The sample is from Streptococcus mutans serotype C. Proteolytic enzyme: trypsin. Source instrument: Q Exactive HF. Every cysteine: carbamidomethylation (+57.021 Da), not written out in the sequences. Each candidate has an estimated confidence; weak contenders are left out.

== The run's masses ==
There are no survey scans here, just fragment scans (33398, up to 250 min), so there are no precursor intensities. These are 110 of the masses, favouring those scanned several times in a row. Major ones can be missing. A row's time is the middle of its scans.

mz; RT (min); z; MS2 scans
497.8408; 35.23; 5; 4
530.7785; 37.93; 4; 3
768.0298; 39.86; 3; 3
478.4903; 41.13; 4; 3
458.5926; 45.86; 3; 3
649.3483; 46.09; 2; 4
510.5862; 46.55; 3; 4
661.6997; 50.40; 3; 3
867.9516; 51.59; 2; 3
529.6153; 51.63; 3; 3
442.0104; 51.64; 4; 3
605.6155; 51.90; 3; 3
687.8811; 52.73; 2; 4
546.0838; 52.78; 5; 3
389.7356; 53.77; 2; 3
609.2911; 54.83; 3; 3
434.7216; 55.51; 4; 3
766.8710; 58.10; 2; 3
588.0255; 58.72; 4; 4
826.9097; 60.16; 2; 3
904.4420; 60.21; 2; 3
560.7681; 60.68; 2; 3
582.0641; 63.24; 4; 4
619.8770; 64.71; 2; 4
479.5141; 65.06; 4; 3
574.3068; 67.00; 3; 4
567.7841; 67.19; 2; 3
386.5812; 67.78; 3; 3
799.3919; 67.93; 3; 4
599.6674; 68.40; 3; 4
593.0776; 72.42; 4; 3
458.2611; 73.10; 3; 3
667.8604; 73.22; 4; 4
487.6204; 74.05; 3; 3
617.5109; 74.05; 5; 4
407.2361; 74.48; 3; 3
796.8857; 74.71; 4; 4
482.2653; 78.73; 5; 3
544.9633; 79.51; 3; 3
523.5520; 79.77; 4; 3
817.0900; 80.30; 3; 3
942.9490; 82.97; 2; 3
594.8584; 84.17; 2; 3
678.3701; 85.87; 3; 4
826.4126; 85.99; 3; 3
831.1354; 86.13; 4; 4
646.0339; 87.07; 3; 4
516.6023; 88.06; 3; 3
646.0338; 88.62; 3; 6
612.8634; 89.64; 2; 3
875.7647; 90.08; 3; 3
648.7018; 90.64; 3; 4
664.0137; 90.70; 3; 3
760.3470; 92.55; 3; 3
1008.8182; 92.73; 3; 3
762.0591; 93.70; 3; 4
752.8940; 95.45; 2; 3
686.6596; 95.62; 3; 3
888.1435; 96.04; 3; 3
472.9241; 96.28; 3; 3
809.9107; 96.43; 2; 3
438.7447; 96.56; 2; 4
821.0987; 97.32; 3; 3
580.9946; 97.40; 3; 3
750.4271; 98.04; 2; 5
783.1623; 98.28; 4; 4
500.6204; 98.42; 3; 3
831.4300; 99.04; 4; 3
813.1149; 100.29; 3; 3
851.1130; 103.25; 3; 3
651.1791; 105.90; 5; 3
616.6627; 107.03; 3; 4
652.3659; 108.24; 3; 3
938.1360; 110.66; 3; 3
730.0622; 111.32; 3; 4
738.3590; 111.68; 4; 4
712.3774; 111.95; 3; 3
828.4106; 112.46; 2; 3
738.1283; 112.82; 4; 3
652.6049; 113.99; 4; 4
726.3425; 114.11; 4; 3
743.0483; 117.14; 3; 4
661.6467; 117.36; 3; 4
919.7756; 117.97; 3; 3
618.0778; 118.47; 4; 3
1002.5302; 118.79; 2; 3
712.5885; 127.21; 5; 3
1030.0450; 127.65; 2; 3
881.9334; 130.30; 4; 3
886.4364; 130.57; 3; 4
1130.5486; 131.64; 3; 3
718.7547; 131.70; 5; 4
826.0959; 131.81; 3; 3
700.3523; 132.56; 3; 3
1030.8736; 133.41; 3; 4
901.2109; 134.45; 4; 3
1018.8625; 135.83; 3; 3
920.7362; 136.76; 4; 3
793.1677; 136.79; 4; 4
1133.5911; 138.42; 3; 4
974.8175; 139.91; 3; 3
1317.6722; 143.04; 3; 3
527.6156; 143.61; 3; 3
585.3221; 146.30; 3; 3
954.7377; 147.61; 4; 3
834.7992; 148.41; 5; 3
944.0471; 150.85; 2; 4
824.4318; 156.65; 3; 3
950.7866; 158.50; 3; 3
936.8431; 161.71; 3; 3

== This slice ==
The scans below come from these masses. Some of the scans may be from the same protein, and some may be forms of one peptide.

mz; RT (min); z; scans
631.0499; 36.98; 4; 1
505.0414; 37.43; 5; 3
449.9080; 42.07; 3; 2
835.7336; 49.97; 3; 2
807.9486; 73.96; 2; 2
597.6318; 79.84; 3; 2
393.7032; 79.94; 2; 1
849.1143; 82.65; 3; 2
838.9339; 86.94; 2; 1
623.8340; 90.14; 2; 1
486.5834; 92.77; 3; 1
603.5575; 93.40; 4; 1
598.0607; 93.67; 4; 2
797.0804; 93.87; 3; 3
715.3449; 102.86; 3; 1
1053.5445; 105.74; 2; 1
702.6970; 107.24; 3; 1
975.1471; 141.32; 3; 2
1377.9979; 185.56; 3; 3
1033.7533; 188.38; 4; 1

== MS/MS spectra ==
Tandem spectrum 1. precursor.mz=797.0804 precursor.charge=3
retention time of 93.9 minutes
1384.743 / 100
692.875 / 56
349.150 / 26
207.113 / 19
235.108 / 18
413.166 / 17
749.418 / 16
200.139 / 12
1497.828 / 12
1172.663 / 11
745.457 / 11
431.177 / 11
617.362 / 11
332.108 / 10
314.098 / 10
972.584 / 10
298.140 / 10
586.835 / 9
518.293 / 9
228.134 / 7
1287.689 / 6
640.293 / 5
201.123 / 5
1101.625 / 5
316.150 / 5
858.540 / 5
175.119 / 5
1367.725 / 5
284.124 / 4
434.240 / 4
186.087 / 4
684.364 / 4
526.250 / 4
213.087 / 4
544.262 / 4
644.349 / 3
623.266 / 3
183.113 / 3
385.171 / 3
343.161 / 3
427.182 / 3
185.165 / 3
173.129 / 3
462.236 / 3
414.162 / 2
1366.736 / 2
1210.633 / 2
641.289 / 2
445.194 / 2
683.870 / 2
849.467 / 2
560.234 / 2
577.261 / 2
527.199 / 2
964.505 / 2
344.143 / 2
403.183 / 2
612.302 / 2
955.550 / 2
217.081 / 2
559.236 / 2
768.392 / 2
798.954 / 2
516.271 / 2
Top candidate: YANLDDTVIPDAENLKVTLER, probability 99%
Ion assignments: 175.12 = y1 +R; 518.29 = y4 +TLE; 617.36 = y5 +V; 745.46 = y6 +K; 858.54 = y7 +L; 972.58 = y8 +N; 1101.63 = y9 +E; 1172.66 = y10 +A; 586.84 = y10^2; 1287.69 = y11 +D; 644.35 = y11^2; 1384.74 = y12 +P; 692.88 = y12^2; 1497.83 = y13 +I; 749.42 = y13^2; 798.95 = y14^2 +V; 849.47 = y15^2 +T; 964.51 = y17^2 +DD; 235.11 = b2 +YA; 349.15 = b3 +N; 462.24 = b4 +L; 577.26 = b5 +D; 955.55 = y8-NH3; 1366.74 = y12-H2O; 1367.73 = y12-NH3; 683.87 = y12-H2O^2; 684.36 = y12-NH3^2; 560.23 = b5-NH3; 207.11 = a2; 434.24 = a4; 173.13 = int(TV-CO); 183.11 = int(TV-H2O); 186.09 = int(AN); 200.14 = int(NL-CO); 201.12 = int(TV); 213.09 = int(PD); 217.08 = int(DT); 228.13 = int(NL); 284.12 = int(PDA); 298.14 = int(DTV-H2O); 314.10 = int(DDT-H2O); 316.15 = int(DTV); 332.11 = int(DDT); 343.16 = int(NLD); 344.14 = int(LDD); 413.17 = int(PDAE); 431.18 = int(DDTV); 445.19 = int(LDDT); 640.29 = int(PDAENL)

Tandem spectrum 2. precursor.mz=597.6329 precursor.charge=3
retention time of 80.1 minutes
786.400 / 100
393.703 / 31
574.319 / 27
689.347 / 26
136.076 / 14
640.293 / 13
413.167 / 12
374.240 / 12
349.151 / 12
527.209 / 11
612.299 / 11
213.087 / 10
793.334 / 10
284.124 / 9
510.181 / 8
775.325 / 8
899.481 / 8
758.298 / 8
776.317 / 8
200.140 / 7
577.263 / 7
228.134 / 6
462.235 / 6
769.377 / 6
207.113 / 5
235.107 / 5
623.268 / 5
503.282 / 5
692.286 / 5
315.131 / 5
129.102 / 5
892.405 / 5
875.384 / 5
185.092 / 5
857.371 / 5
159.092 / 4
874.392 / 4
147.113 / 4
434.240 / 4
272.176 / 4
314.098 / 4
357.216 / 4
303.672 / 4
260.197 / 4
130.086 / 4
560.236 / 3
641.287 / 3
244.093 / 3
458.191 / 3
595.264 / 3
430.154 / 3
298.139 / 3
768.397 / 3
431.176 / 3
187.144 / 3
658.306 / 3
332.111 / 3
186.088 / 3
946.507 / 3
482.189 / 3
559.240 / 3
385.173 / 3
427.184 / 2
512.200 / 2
Compared with scan 1, the neutral mass is about 598.34 Da lighter. The peaks in common include that scan's b2, b3, b4 and b5. Shifted by that mass: scan 1's y6 to 147.11 (y1 here), y7 to 260.20 (y2 here), y8 to 374.24 (y3 here), y9 to 503.28 (y4 here), y10 to 574.32 (y5 here).
Top candidate: YANLDDTVIPDAENLK, probability 99%
Ion assignments: 147.11 = y1 +K; 260.20 = y2 +L; 374.24 = y3 +N; 503.28 = y4 +E; 574.32 = y5 +A; 689.35 = y6 +D; 786.40 = y7 +P; 393.70 = y7^2; 899.48 = y8 +I; 235.11 = b2 +YA; 349.15 = b3 +N; 462.24 = b4 +L; 577.26 = b5 +D; 692.29 = b6 +D; 793.33 = b7 +T; 892.41 = b8 +V; 129.10 = y1-H2O; 130.09 = y1-NH3; 357.22 = y3-NH3; 769.38 = y7-NH3; 560.24 = b5-NH3; 775.33 = b7-H2O; 776.32 = b7-NH3; 874.39 = b8-H2O; 875.38 = b8-NH3; 207.11 = a2; 434.24 = a4; 185.09 = int(PD-CO); 186.09 = int(AN); 200.14 = int(NL-CO); 213.09 = int(PD); 228.13 = int(NL); 244.09 = int(EN); 284.12 = int(PDA); 314.10 = int(DDT-H2O); 315.13 = int(AEN); 332.11 = int(DDT); 413.17 = int(PDAE); 430.15 = int(DAEN); 431.18 = int(DDTV); 458.19 = int(NLDD); 527.21 = int(PDAEN); 640.29 = int(PDAENL); 136.08 = Y immonium

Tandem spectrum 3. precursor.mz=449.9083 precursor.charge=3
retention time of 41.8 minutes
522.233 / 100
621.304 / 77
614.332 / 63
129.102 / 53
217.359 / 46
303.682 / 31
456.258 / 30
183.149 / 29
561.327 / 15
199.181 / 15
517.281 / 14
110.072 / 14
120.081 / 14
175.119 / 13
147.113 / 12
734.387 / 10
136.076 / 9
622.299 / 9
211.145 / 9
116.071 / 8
Top candidate: RSYDVLPPAMAK, probability 90%
Ion assignments: 147.11 = y1 +K; 517.28 = y5; 614.33 = y6 +P; 522.23 = b4; 621.30 = b5 +V; 734.39 = b6 +L; 129.10 = y1-H2O; 183.15 = int(LP-CO); 211.15 = int(LP); 136.08 = Y immonium

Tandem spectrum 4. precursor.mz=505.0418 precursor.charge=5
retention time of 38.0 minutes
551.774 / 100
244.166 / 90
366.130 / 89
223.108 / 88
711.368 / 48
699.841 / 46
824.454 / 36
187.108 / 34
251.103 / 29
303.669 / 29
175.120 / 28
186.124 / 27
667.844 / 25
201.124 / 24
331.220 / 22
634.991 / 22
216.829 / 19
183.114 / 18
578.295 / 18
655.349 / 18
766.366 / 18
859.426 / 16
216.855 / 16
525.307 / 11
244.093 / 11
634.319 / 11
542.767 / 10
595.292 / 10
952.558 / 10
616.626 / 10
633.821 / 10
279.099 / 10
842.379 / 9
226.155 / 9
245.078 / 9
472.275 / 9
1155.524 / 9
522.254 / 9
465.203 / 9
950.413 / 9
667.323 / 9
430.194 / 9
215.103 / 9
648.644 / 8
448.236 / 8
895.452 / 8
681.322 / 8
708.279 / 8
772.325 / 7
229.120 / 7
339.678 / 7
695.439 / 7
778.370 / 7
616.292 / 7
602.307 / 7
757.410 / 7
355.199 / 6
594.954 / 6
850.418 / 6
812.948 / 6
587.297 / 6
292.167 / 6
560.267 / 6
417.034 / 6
Top candidate: SYDVLPPAM(ox)AKDDPYSAHTDRR, probability 99%
Ion assignments: 175.12 = y1 +R; 331.22 = y2 +R; 551.77 = y9^2; 766.37 = y13^2; 616.29 = y16^3 +PAM(ox); 648.64 = y17^3 +P; 251.10 = b2 +SY; 366.13 = b3 +D; 465.20 = b4 +V; 667.32 = y5-NH3; 542.77 = y9-H2O^2; 223.11 = a2; 430.19 = int(AKDD); 616.63 = y16^3 iso1

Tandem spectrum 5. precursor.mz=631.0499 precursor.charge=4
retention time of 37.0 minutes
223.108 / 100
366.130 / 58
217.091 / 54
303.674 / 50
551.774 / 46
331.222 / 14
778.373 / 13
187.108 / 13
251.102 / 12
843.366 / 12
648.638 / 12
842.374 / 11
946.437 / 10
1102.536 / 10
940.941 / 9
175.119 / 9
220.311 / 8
Same neutral mass as scan 4, in a different charge state. Shared peaks include that scan's b2, b3, y1, y2, y9^2 and y17^3.
Top candidate: SYDVLPPAM(ox)AKDDPYSAHTDRR, probability 90%
Ion assignments: 175.12 = y1 +R; 331.22 = y2 +R; 1102.54 = y9; 551.77 = y9^2; 648.64 = y17^3; 251.10 = b2 +SY; 366.13 = b3 +D; 223.11 = a2

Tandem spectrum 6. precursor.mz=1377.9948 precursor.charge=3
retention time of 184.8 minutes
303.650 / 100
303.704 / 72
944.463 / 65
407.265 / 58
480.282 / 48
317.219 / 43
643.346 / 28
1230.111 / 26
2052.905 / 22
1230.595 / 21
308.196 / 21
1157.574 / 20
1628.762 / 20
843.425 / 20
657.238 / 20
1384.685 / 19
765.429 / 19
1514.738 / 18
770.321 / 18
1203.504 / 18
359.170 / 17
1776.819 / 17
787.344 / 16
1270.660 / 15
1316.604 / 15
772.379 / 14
Top candidate: QLSDDDIMGVEIPNFPPLVFEFDENLNVTAEYYLGK, probability 90%
Ion assignments: 317.22 = y3 +LGK; 480.28 = y4 +Y; 643.35 = y5 +Y; 772.38 = y6 +E; 843.43 = y7 +A; 944.46 = y8 +T; 1157.57 = y10 +NV; 1270.66 = y11 +L; 1384.69 = y12 +N; 1628.76 = y14 +DE; 787.34 = b7; 1203.50 = b11; 1316.60 = b12 +I; 657.24 = b6-NH3; 770.32 = b7-NH3; 308.20 = int(PPL); 359.17 = int(PNF); 407.27 = int(PPLV)

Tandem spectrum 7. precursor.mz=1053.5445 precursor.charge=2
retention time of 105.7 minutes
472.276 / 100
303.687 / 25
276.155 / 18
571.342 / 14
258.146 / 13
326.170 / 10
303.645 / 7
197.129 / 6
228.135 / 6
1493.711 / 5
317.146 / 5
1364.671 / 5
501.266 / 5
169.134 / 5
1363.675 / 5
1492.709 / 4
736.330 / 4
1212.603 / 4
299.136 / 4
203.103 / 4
Top candidate: TTNLALEYSDQLWVPVEK, probability 90%
Ion assignments: 276.16 = y2 +EK; 472.28 = y4 +PV; 571.34 = y5 +V; 1363.68 = y11; 1492.71 = y12 +E; 203.10 = b2 +TT; 317.15 = b3 +N; 501.27 = b5 +LA; 258.15 = y2-H2O; 299.14 = b3-H2O; 169.13 = int(VP-CO); 197.13 = int(VP); 228.14 = int(NL); 326.17 = int(PVE); 1364.67 = y11 iso1; 1493.71 = y12 iso1

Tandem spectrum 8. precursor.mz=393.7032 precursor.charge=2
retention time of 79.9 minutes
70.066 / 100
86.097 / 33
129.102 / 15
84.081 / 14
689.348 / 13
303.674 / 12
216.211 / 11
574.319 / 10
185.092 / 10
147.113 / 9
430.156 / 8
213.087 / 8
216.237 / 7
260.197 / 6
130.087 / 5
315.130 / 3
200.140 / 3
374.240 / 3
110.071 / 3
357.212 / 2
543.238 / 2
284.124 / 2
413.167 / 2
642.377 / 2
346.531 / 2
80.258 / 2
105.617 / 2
Against scan 2, the neutral mass is about 1004.49 Da lighter. Recurring here: scan 2's y1, y2, y3, y5 and y6.
Top candidate: PDAENLK, probability 99%
Ion assignments: 147.11 = y1 +K; 260.20 = y2 +L; 374.24 = y3 +N; 574.32 = y5 +AE; 689.35 = y6 +D; 213.09 = b2 +PD; 284.12 = b3 +A; 413.17 = b4 +E; 129.10 = y1-H2O; 130.09 = y1-NH3; 357.21 = y3-NH3; 185.09 = a2; 315.13 = int(AEN); 430.16 = int(DAEN); 70.07 = P immonium; 84.08 = K-NH3 immonium; 86.10 = L/I immonium

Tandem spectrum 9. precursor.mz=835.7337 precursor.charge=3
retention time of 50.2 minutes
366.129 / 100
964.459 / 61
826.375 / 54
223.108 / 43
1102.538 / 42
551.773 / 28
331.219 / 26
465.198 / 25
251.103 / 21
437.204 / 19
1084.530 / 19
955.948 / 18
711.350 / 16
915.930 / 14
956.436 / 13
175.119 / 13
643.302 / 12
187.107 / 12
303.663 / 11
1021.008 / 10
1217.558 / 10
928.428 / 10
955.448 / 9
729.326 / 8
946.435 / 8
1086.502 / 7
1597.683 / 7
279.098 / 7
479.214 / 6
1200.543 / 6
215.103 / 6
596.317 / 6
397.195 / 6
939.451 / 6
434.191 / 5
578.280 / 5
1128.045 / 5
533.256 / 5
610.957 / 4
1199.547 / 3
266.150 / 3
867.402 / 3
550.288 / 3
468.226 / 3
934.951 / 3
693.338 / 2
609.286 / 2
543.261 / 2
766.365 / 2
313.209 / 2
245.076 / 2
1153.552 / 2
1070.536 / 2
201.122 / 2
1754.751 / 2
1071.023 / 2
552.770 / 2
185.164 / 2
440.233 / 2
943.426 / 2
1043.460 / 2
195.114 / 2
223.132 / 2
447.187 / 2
Relative to scan 5, the neutral mass is about 15.99 Da lighter. The peaks in common include that scan's b2, b3, y1, y2, y9 and y9^2.
Top candidate: SYDVLPPAMAKDDPYSAHTDRR, probability 99%
Ion assignments: 175.12 = y1 +R; 331.22 = y2 +R; 1102.54 = y9; 551.77 = y9^2; 1217.56 = y10 +D; 609.29 = y10^2; 766.37 = y13^2 +AKD; 867.40 = y15^2 +AM; 915.93 = y16^2 +P; 964.46 = y17^2 +P; 1021.01 = y18^2 +L; 1070.54 = y19^2 +V; 1128.05 = y20^2 +D; 251.10 = b2 +SY; 366.13 = b3 +D; 465.20 = b4 +V; 578.28 = b5 +L; 313.21 = y2-H2O; 1084.53 = y9-H2O; 543.26 = y9-NH3^2; 1199.55 = y10-H2O; 1200.54 = y10-NH3; 955.45 = y17-H2O^2; 955.95 = y17-NH3^2; 447.19 = b4-H2O; 223.11 = a2; 437.20 = a4; 550.29 = a5; 187.11 = int(DV-CO); 195.11 = int(PP); 215.10 = int(DV); 266.15 = int(PPA); 279.10 = int(YD); 468.23 = int(PPAMA)

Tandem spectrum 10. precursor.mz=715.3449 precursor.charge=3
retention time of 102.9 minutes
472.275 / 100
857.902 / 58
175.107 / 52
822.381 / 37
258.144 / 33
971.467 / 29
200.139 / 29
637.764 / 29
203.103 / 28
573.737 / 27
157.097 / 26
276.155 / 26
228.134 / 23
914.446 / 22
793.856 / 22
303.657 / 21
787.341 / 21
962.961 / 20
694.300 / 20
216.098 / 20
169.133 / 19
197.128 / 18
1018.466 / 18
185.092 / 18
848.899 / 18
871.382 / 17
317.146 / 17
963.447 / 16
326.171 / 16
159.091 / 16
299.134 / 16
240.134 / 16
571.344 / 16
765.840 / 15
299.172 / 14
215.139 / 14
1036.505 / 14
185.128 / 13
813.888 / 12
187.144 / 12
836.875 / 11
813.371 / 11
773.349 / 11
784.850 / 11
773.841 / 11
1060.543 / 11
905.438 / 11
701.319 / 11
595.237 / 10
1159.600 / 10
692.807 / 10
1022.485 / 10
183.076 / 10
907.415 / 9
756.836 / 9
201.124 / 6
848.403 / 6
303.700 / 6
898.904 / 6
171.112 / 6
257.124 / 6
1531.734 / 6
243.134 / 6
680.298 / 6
Compared with scan 7, the neutral mass is about 37.94 Da heavier. The peaks in common include that scan's b2, b3, y2, y4 and y5.
Top candidate: TTNLALEYSDQLWVPVEK, carrying a calcium ion in place of two protons (+37.947 Da) at an undetermined site, probability 90%
Ion assignments: 276.16 = y2 +EK; 472.28 = y4 +PV; 571.34 = y5 +V; 701.32 = y11^2; 765.84 = y12^2 +E; 822.38 = y13^2 +L; 857.90 = y14^2 +A; 914.45 = y15^2 +L; 971.47 = y16^2 +N; 203.10 = b2 +TT; 317.15 = b3 +N; 258.14 = y2-H2O; 692.81 = y11-NH3^2; 756.84 = y12-H2O^2; 813.37 = y13-H2O^2; 848.90 = y14-H2O^2; 905.44 = y15-H2O^2; 962.96 = y16-NH3^2; 185.09 = b2-H2O; 299.13 = b3-H2O; 175.11 = a2; 169.13 = int(VP-CO); 185.13 = int(LA); 197.13 = int(VP); 200.14 = int(NL-CO); 215.14 = int(LE-CO); 216.10 = int(TN); 228.13 = int(NL); 243.13 = int(LE); 299.17 = int(NLA); 326.17 = int(PVE); 159.09 = W immonium

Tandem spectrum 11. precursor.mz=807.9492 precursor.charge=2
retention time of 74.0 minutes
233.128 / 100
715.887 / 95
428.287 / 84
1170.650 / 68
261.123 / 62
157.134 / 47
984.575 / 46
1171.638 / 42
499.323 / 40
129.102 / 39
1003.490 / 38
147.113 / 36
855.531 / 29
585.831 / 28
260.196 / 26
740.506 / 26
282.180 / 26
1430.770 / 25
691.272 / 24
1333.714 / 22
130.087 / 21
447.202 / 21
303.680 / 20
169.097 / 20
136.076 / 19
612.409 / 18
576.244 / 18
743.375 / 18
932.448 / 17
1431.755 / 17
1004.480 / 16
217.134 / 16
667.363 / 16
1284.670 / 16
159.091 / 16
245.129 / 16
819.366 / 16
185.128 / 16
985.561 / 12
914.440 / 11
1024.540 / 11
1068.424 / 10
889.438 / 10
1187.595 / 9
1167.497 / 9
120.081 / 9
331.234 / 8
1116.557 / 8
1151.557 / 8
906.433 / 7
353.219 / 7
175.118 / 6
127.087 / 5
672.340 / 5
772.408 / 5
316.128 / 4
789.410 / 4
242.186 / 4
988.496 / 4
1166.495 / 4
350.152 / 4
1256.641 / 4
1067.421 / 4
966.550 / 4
Top candidate: ALPYWEDKIAPALK, probability 99%
Ion assignments: 147.11 = y1 +K; 260.20 = y2 +L; 331.23 = y3 +A; 428.29 = y4 +P; 499.32 = y5 +A; 612.41 = y6 +I; 740.51 = y7 +K; 855.53 = y8 +D; 984.58 = y9 +E; 1170.65 = y10 +W; 585.83 = y10^2; 1333.71 = y11 +Y; 667.36 = y11^2; 1430.77 = y12 +P; 715.89 = y12^2; 185.13 = b2 +AL; 282.18 = b3 +P; 1003.49 = b8; 1284.67 = b11 +IAP; 129.10 = y1-H2O; 130.09 = y1-NH3; 242.19 = y2-H2O; 966.55 = y9-H2O; 157.13 = a2; 169.10 = int(AP); 233.13 = int(PY-CO); 261.12 = int(PY); 316.13 = int(WE); 350.15 = int(YW); 353.22 = int(IAPA); 447.20 = int(PYW); 576.24 = int(PYWE); 691.27 = int(PYWED); 819.37 = int(PYWEDK); 136.08 = Y immonium; 159.09 = W immonium

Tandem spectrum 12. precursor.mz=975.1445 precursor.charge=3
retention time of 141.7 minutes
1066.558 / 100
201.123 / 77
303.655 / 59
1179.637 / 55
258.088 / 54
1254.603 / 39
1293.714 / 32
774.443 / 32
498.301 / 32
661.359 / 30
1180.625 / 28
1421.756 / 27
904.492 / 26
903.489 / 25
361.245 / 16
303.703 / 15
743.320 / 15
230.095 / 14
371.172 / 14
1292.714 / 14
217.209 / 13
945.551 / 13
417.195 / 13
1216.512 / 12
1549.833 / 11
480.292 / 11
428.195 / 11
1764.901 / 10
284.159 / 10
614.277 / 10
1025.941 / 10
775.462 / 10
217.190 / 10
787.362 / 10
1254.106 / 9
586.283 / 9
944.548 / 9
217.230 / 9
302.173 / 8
Top candidate: no peptide assigned

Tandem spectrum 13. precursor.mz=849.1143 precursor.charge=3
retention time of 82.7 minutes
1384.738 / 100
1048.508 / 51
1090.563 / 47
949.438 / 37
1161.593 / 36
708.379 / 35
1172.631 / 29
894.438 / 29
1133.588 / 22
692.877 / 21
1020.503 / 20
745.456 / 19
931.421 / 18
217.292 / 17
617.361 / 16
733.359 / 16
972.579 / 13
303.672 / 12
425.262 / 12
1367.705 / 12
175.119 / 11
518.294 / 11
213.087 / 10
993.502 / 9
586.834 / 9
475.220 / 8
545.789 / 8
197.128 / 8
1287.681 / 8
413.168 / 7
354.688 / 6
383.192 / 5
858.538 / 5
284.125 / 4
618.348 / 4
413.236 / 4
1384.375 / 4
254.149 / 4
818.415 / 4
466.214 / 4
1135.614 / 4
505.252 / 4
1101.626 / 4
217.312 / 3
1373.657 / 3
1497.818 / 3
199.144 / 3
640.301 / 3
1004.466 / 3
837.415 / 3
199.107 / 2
Compared with scan 1, this peptide measures about 156.10 Da heavier. The peaks in common include that scan's y7, y8, y9, y10^2, y11, y12, y12^2 and y13. Shifted by that mass: scan 1's b3 to 505.25 (b4 here), b5 to 733.36 (b6 here).
Top candidate: RYANLDDTVIPDAENLKVTLER, probability 99%
Ion assignments: 175.12 = y1 +R; 518.29 = y4 +TLE; 617.36 = y5 +V; 745.46 = y6 +K; 858.54 = y7 +L; 972.58 = y8 +N; 1101.63 = y9 +E; 586.83 = y10^2 +A; 1287.68 = y11 +D; 1384.74 = y12 +P; 692.88 = y12^2; 1497.82 = y13 +I; 505.25 = b4; 733.36 = b6 +LD; 949.44 = b8 +DT; 475.22 = b8^2; 1048.51 = b9 +V; 1161.59 = b10 +I; 1373.66 = b12 +PD; 1367.71 = y12-NH3; 931.42 = b8-H2O; 466.21 = b8-H2O^2; 1020.50 = a9; 1133.59 = a10; 213.09 = int(PD); 284.13 = int(PDA); 413.17 = int(PDAE)
Likely co-fragmented peptide: VVCTGDFKFDWTPVGEPADIHR, 3+, precursor 849.41. Ions: 199.14 = b2; 425.26 = y3; 708.38 = y6; 837.42 = y7; 894.44 = y8; 1090.56 = y10

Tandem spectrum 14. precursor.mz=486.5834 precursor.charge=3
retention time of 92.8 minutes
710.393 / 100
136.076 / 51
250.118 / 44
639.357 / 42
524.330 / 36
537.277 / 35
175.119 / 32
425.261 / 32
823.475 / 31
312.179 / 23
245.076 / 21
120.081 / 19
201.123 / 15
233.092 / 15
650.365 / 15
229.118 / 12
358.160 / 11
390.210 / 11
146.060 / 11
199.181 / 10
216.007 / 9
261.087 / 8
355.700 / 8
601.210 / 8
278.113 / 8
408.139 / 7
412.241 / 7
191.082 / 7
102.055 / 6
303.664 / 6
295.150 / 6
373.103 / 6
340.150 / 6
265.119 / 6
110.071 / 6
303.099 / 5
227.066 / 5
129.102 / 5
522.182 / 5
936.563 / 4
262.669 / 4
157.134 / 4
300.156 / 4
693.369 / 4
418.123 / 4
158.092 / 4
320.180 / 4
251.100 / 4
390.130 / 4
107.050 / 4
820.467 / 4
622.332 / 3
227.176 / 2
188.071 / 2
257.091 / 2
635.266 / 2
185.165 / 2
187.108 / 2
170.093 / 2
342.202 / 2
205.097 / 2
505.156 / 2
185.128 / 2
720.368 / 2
Top candidate: NYEDLIADVIHR, probability 99%
Ion assignments: 175.12 = y1 +R; 312.18 = y2 +H; 425.26 = y3 +I; 524.33 = y4 +V; 262.67 = y4^2; 639.36 = y5 +D; 320.18 = y5^2; 710.39 = y6 +A; 355.70 = y6^2; 823.48 = y7 +I; 412.24 = y7^2; 936.56 = y8 +L; 278.11 = b2 +NY; 522.18 = b4 +ED; 635.27 = b5 +L; 158.09 = y1-NH3; 295.15 = y2-NH3; 622.33 = y5-NH3; 693.37 = y6-NH3; 261.09 = b2-NH3; 390.13 = b3-NH3; 505.16 = b4-NH3; 250.12 = a2; 157.13 = int(IA-CO); 185.13 = int(IA); 199.18 = int(LI-CO); 201.12 = int(DL-CO); 227.07 = int(ED-H2O); 227.18 = int(LI); 229.12 = int(DL); 245.08 = int(ED); 300.16 = int(IAD); 340.15 = int(EDL-H2O); 342.20 = int(DLI); 358.16 = int(EDL); 408.14 = int(YED); 102.06 = E immonium; 110.07 = H immonium; 136.08 = Y immonium
Likely co-fragmented peptide: NMGSTFGLIFSQR, 3+, precursor 486.58. Ions: 390.21 = y3; 537.28 = y4; 650.37 = y5; 820.47 = y7

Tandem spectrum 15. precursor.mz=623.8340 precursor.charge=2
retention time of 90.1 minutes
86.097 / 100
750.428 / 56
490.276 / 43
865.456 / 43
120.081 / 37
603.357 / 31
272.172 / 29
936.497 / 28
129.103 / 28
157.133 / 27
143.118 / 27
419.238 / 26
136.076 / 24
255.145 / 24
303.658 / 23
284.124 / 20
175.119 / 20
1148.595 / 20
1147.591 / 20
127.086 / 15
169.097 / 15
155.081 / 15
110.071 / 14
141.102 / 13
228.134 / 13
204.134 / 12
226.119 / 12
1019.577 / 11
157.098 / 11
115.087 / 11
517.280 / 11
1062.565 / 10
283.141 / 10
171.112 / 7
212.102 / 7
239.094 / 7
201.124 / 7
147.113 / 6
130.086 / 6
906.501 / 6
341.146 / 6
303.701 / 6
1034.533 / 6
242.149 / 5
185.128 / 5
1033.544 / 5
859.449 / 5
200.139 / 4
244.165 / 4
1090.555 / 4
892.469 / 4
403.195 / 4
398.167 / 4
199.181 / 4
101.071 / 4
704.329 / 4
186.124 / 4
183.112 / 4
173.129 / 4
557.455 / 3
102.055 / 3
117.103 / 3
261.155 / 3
Top candidate: VGGPADFLAFPR, probability 99%
Ion assignments: 175.12 = y1 +R; 272.17 = y2 +P; 419.24 = y3 +F; 490.28 = y4 +A; 603.36 = y5 +L; 750.43 = y6 +F; 865.46 = y7 +D; 936.50 = y8 +A; 1033.54 = y9 +P; 517.28 = y9^2; 1090.56 = y10 +G; 1147.59 = y11 +G; 157.10 = b2 +VG; 255.15 = y2-NH3; 129.10 = a2; 186.12 = a3; 127.09 = int(GP-CO); 141.10 = int(PA-CO); 155.08 = int(GP); 157.13 = int(LA-CO); 169.10 = int(PA); 185.13 = int(LA); 212.10 = int(GGP); 226.12 = int(GPA); 283.14 = int(GGPA); 284.12 = int(PAD); 341.15 = int(GPAD); 86.10 = L/I immonium; 120.08 = F immonium; 1148.60 = y11 iso1

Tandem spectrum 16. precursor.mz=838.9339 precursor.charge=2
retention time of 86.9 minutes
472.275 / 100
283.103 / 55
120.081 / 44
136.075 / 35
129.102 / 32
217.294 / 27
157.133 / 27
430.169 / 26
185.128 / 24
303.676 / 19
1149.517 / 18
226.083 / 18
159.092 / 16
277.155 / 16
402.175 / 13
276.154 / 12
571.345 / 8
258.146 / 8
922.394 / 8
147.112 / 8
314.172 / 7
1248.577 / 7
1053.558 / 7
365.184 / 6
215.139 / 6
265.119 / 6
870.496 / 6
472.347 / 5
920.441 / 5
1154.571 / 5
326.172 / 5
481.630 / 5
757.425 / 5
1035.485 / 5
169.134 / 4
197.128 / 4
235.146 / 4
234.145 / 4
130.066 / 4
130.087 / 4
Compared with scan 7, the neutral mass is about 429.22 Da lighter. Recurring here: that scan's y2, y4 and y5.
Top candidate: ALEYSDQLWVPVEK, probability 99%
Ion assignments: 147.11 = y1 +K; 276.15 = y2 +E; 472.28 = y4 +PV; 571.35 = y5 +V; 757.43 = y6 +W; 870.50 = y7 +L; 185.13 = b2 +AL; 314.17 = b3 +E; 920.44 = b8; 129.10 = y1-H2O; 130.09 = y1-NH3; 258.15 = y2-H2O; 157.13 = a2; 169.13 = int(VP-CO); 197.13 = int(VP); 326.17 = int(PVE); 136.08 = Y immonium; 159.09 = W immonium

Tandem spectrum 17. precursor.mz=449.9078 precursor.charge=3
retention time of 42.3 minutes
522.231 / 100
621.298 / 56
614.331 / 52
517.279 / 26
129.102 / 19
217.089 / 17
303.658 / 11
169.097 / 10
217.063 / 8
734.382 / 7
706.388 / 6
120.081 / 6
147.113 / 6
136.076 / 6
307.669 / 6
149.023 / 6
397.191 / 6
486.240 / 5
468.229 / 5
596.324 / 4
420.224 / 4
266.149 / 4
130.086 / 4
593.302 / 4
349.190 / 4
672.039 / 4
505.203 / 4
The same precursor as scan 3. The peaks in common include scan 3's b4, b5, b6, y1, y5 and y6.
Top candidate: RSYDVLPPAMAK, probability 99%
Ion assignments: 147.11 = y1 +K; 349.19 = y3 +MA; 420.22 = y4 +A; 517.28 = y5 +P; 614.33 = y6 +P; 307.67 = y6^2; 522.23 = b4; 621.30 = b5 +V; 734.38 = b6 +L; 129.10 = y1-H2O; 130.09 = y1-NH3; 505.20 = b4-NH3; 593.30 = a5; 706.39 = a6; 169.10 = int(PA); 266.15 = int(PPA); 397.19 = int(PPAM); 468.23 = int(PPAMA); 136.08 = Y immonium

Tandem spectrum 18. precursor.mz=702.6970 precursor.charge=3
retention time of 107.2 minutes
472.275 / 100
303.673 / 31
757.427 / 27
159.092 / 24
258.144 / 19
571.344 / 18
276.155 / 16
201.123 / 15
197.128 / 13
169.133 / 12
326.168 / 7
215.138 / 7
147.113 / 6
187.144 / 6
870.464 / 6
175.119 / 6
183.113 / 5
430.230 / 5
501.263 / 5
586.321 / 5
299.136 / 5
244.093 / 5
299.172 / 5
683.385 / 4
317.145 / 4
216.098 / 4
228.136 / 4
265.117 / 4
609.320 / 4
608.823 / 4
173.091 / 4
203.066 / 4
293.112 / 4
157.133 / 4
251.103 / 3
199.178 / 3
Same neutral mass as scan 7, at another charge. Shared peaks include that scan's b3, b5, y2, y4 and y5.
Top candidate: TTNLALEYSDQLWVPVEK, probability 90%
Ion assignments: 147.11 = y1 +K; 276.16 = y2 +E; 472.28 = y4 +PV; 571.34 = y5 +V; 757.43 = y6 +W; 317.15 = b3 +TTN; 430.23 = b4 +L; 501.26 = b5 +A; 258.14 = y2-H2O; 299.14 = b3-H2O; 169.13 = int(VP-CO); 197.13 = int(VP); 203.07 = int(SD); 216.10 = int(TN); 228.14 = int(NL); 244.09 = int(DQ); 251.10 = int(YS); 265.12 = int(EY-CO); 293.11 = int(EY); 299.17 = int(NLA); 326.17 = int(PVE); 159.09 = W immonium

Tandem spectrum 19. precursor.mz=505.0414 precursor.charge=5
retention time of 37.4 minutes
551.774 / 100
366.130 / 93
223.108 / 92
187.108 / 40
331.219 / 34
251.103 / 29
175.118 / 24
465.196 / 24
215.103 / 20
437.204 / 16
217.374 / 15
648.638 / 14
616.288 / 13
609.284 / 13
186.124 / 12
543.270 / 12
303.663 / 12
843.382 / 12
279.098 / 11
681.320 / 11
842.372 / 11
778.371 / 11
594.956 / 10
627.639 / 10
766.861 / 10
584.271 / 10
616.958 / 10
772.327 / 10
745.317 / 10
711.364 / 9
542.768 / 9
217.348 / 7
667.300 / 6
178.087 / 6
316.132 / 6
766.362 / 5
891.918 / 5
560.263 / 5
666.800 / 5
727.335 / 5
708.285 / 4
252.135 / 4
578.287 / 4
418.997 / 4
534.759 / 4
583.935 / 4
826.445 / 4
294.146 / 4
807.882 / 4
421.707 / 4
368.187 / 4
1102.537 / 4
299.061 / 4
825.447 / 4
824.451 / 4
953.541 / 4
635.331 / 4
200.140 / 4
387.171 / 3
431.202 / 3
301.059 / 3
Same neutral mass as scan 5, at another charge and at about the same time. The peaks in common include scan 5's b2, b3, y1, y2, y9, y9^2 and y17^3.
Top candidate: SYDVLPPAM(ox)AKDDPYSAHTDRR, probability 99%
Ion assignments: 175.12 = y1 +R; 331.22 = y2 +R; 421.71 = y7^2; 1102.54 = y9 +PY; 551.77 = y9^2; 368.19 = y9^3; 609.28 = y10^2 +D; 666.80 = y11^2 +D; 766.36 = y13^2 +AK; 560.26 = y14^3 +M(ox); 583.94 = y15^3 +A; 616.29 = y16^3 +P; 648.64 = y17^3 +P; 251.10 = b2 +SY; 366.13 = b3 +D; 465.20 = b4 +V; 578.29 = b5 +L; 542.77 = y9-H2O^2; 223.11 = a2; 437.20 = a4; 187.11 = int(DV-CO); 200.14 = int(AK); 215.10 = int(DV); 279.10 = int(YD); 316.13 = int(PAM(ox)); 387.17 = int(PAM(ox)A); 543.27 = y9-H2O^2 iso1; 667.30 = y11^2 iso1; 766.86 = y13^2 iso1

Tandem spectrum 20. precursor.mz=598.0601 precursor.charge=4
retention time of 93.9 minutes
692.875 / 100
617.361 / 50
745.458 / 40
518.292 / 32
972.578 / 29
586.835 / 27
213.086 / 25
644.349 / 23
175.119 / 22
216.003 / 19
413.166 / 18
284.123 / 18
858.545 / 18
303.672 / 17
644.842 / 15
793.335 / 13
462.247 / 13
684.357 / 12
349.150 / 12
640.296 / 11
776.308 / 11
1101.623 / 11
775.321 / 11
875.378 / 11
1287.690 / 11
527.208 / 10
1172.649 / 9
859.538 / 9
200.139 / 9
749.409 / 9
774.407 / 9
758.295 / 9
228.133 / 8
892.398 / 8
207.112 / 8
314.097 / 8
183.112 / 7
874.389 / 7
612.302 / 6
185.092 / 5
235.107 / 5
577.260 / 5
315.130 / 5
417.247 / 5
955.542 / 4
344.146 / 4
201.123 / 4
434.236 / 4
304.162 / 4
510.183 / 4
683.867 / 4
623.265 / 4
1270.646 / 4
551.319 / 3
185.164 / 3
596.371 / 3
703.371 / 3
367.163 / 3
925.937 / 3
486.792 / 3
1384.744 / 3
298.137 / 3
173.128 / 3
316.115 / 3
The same neutral mass as scan 1, at another charge and at about the same time. Shared peaks include scan 1's y9, y10, y10^2, y11, y11^2, y12, y12^2 and y13^2.
Top candidate: YANLDDTVIPDAENLKVTLER, probability 99%
Ion assignments: 175.12 = y1 +R; 304.16 = y2 +E; 417.25 = y3 +L; 518.29 = y4 +T; 617.36 = y5 +V; 745.46 = y6 +K; 858.55 = y7 +L; 972.58 = y8 +N; 486.79 = y8^2; 1101.62 = y9 +E; 551.32 = y9^2; 1172.65 = y10 +A; 586.84 = y10^2; 1287.69 = y11 +D; 644.35 = y11^2; 1384.74 = y12 +P; 692.88 = y12^2; 462.25 = y12^3; 749.41 = y13^2 +I; 235.11 = b2 +YA; 349.15 = b3 +N; 577.26 = b5 +LD; 793.34 = b7 +DT; 892.40 = b8 +V; 955.54 = y8-NH3; 1270.65 = y11-NH3; 683.87 = y12-H2O^2; 684.36 = y12-NH3^2; 775.32 = b7-H2O; 776.31 = b7-NH3; 874.39 = b8-H2O; 875.38 = b8-NH3; 207.11 = a2; 173.13 = int(TV-CO); 183.11 = int(TV-H2O); 185.09 = int(PD-CO); 200.14 = int(NL-CO); 201.12 = int(TV); 213.09 = int(PD); 228.13 = int(NL); 284.12 = int(PDA); 315.13 = int(AEN); 316.12 = int(DAE); 344.15 = int(LDD); 413.17 = int(PDAE); 527.21 = int(PDAEN); 640.30 = int(PDAENL)

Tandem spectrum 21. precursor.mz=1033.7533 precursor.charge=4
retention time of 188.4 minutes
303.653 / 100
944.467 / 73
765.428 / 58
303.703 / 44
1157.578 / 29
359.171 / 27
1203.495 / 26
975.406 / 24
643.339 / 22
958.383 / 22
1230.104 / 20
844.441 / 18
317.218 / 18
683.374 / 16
Same neutral mass as scan 6, in a different charge state, but 4 min later. The peaks in common include that scan's b11, y3, y5, y8 and y10.
Top candidate: QLSDDDIMGVEIPNFPPLVFEFDENLNVTAEYYLGK, probability 60%; alternatively other, probability 40%
Ion assignments: 317.22 = y3 +LGK; 643.34 = y5 +YY; 944.47 = y8 +TAE; 1157.58 = y10 +NV; 975.41 = b9; 1203.50 = b11 +VE; 958.38 = b9-NH3; 359.17 = int(PNF); 683.37 = int(PPLVFE)

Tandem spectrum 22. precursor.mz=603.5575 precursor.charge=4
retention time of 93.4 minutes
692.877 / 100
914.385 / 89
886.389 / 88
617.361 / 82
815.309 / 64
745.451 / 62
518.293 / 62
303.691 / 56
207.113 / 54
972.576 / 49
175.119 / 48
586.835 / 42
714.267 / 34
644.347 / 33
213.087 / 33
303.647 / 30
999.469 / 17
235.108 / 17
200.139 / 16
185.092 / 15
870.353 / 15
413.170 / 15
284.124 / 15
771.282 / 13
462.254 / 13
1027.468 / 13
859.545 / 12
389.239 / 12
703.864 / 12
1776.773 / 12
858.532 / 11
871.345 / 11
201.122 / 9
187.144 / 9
Relative to scan 1, this peptide measures about 21.98 Da heavier. Shared peaks include scan 1's y4, y5, y6, y7, y8, y10^2, y11^2 and y12^2.
Top candidate: YANLDDTVIPDAENLKVTLER with a sodium ion in place of a proton (+21.982 Da); the site is not settled, probability 90%
Ion assignments: 175.12 = y1 +R; 518.29 = y4 +TLE; 617.36 = y5 +V; 745.45 = y6 +K; 858.53 = y7 +L; 972.58 = y8 +N; 586.84 = y10^2 +AE; 644.35 = y11^2 +D; 692.88 = y12^2 +P; 462.25 = y12^3; 235.11 = b2 +YA; 714.27 = b6; 815.31 = b7 +T; 914.39 = b8 +V; 1027.47 = b9 +I; 207.11 = a2; 886.39 = a8; 999.47 = a9; 185.09 = int(PD-CO); 201.12 = int(TV); 213.09 = int(PD); 284.12 = int(PDA)

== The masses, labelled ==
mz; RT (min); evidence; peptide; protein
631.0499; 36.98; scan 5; SYDVLPPAM(ox)AKDDPYSAHTDRR; gpmA
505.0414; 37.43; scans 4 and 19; SYDVLPPAM(ox)AKDDPYSAHTDRR; gpmA
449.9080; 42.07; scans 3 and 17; RSYDVLPPAMAK; gpmA
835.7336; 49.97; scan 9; SYDVLPPAMAKDDPYSAHTDRR; gpmA
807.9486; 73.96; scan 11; ALPYWEDKIAPALK; gpmA
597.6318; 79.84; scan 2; YANLDDTVIPDAENLK; gpmA
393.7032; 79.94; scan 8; PDAENLK; gpmA
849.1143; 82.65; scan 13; RYANLDDTVIPDAENLKVTLER; gpmA
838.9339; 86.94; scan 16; ALEYSDQLWVPVEK; gpmA
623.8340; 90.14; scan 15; VGGPADFLAFPR; murB
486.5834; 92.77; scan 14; NYEDLIADVIHR; murB
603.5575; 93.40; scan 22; YANLDDTVIPDAENLKVTLER + a sodium ion in place of a proton (+21.982 Da) (site open); gpmA
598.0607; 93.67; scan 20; YANLDDTVIPDAENLKVTLER; gpmA
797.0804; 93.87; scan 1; YANLDDTVIPDAENLKVTLER; gpmA
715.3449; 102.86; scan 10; TTNLALEYSDQLWVPVEK with a calcium ion in place of two protons (+37.947 Da); the site is not settled; gpmA
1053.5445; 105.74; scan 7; TTNLALEYSDQLWVPVEK; gpmA
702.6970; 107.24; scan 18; TTNLALEYSDQLWVPVEK; gpmA
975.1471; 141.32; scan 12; no label; -
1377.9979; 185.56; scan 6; QLSDDDIMGVEIPNFPPLVFEFDENLNVTAEYYLGK; gpmA
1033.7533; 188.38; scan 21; QLSDDDIMGVEIPNFPPLVFEFDENLNVTAEYYLGK (uncertain); gpmA, if the peptide is right

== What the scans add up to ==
- Scans 1, 2, 3, 4, 5, 6, 7, 8, 9, 10, 11, 13, 16, 17, 18, 19, 20 and 22: 10 peptides of 2,3-bisphosphoglycerate-dependent phosphoglycerate mutase (gpmA, P59161). These scans cover residues 64-81, 115-172 and 195-230 of its 230 residues. Scan 21 may belong here too.
- Scans 14 and 15: 2 peptides of UDP-N-acetylenolpyruvoylglucosamine reductase (murB, Q8DUF8). These scans cover residues 29-40 and 269-280 of its 306 residues.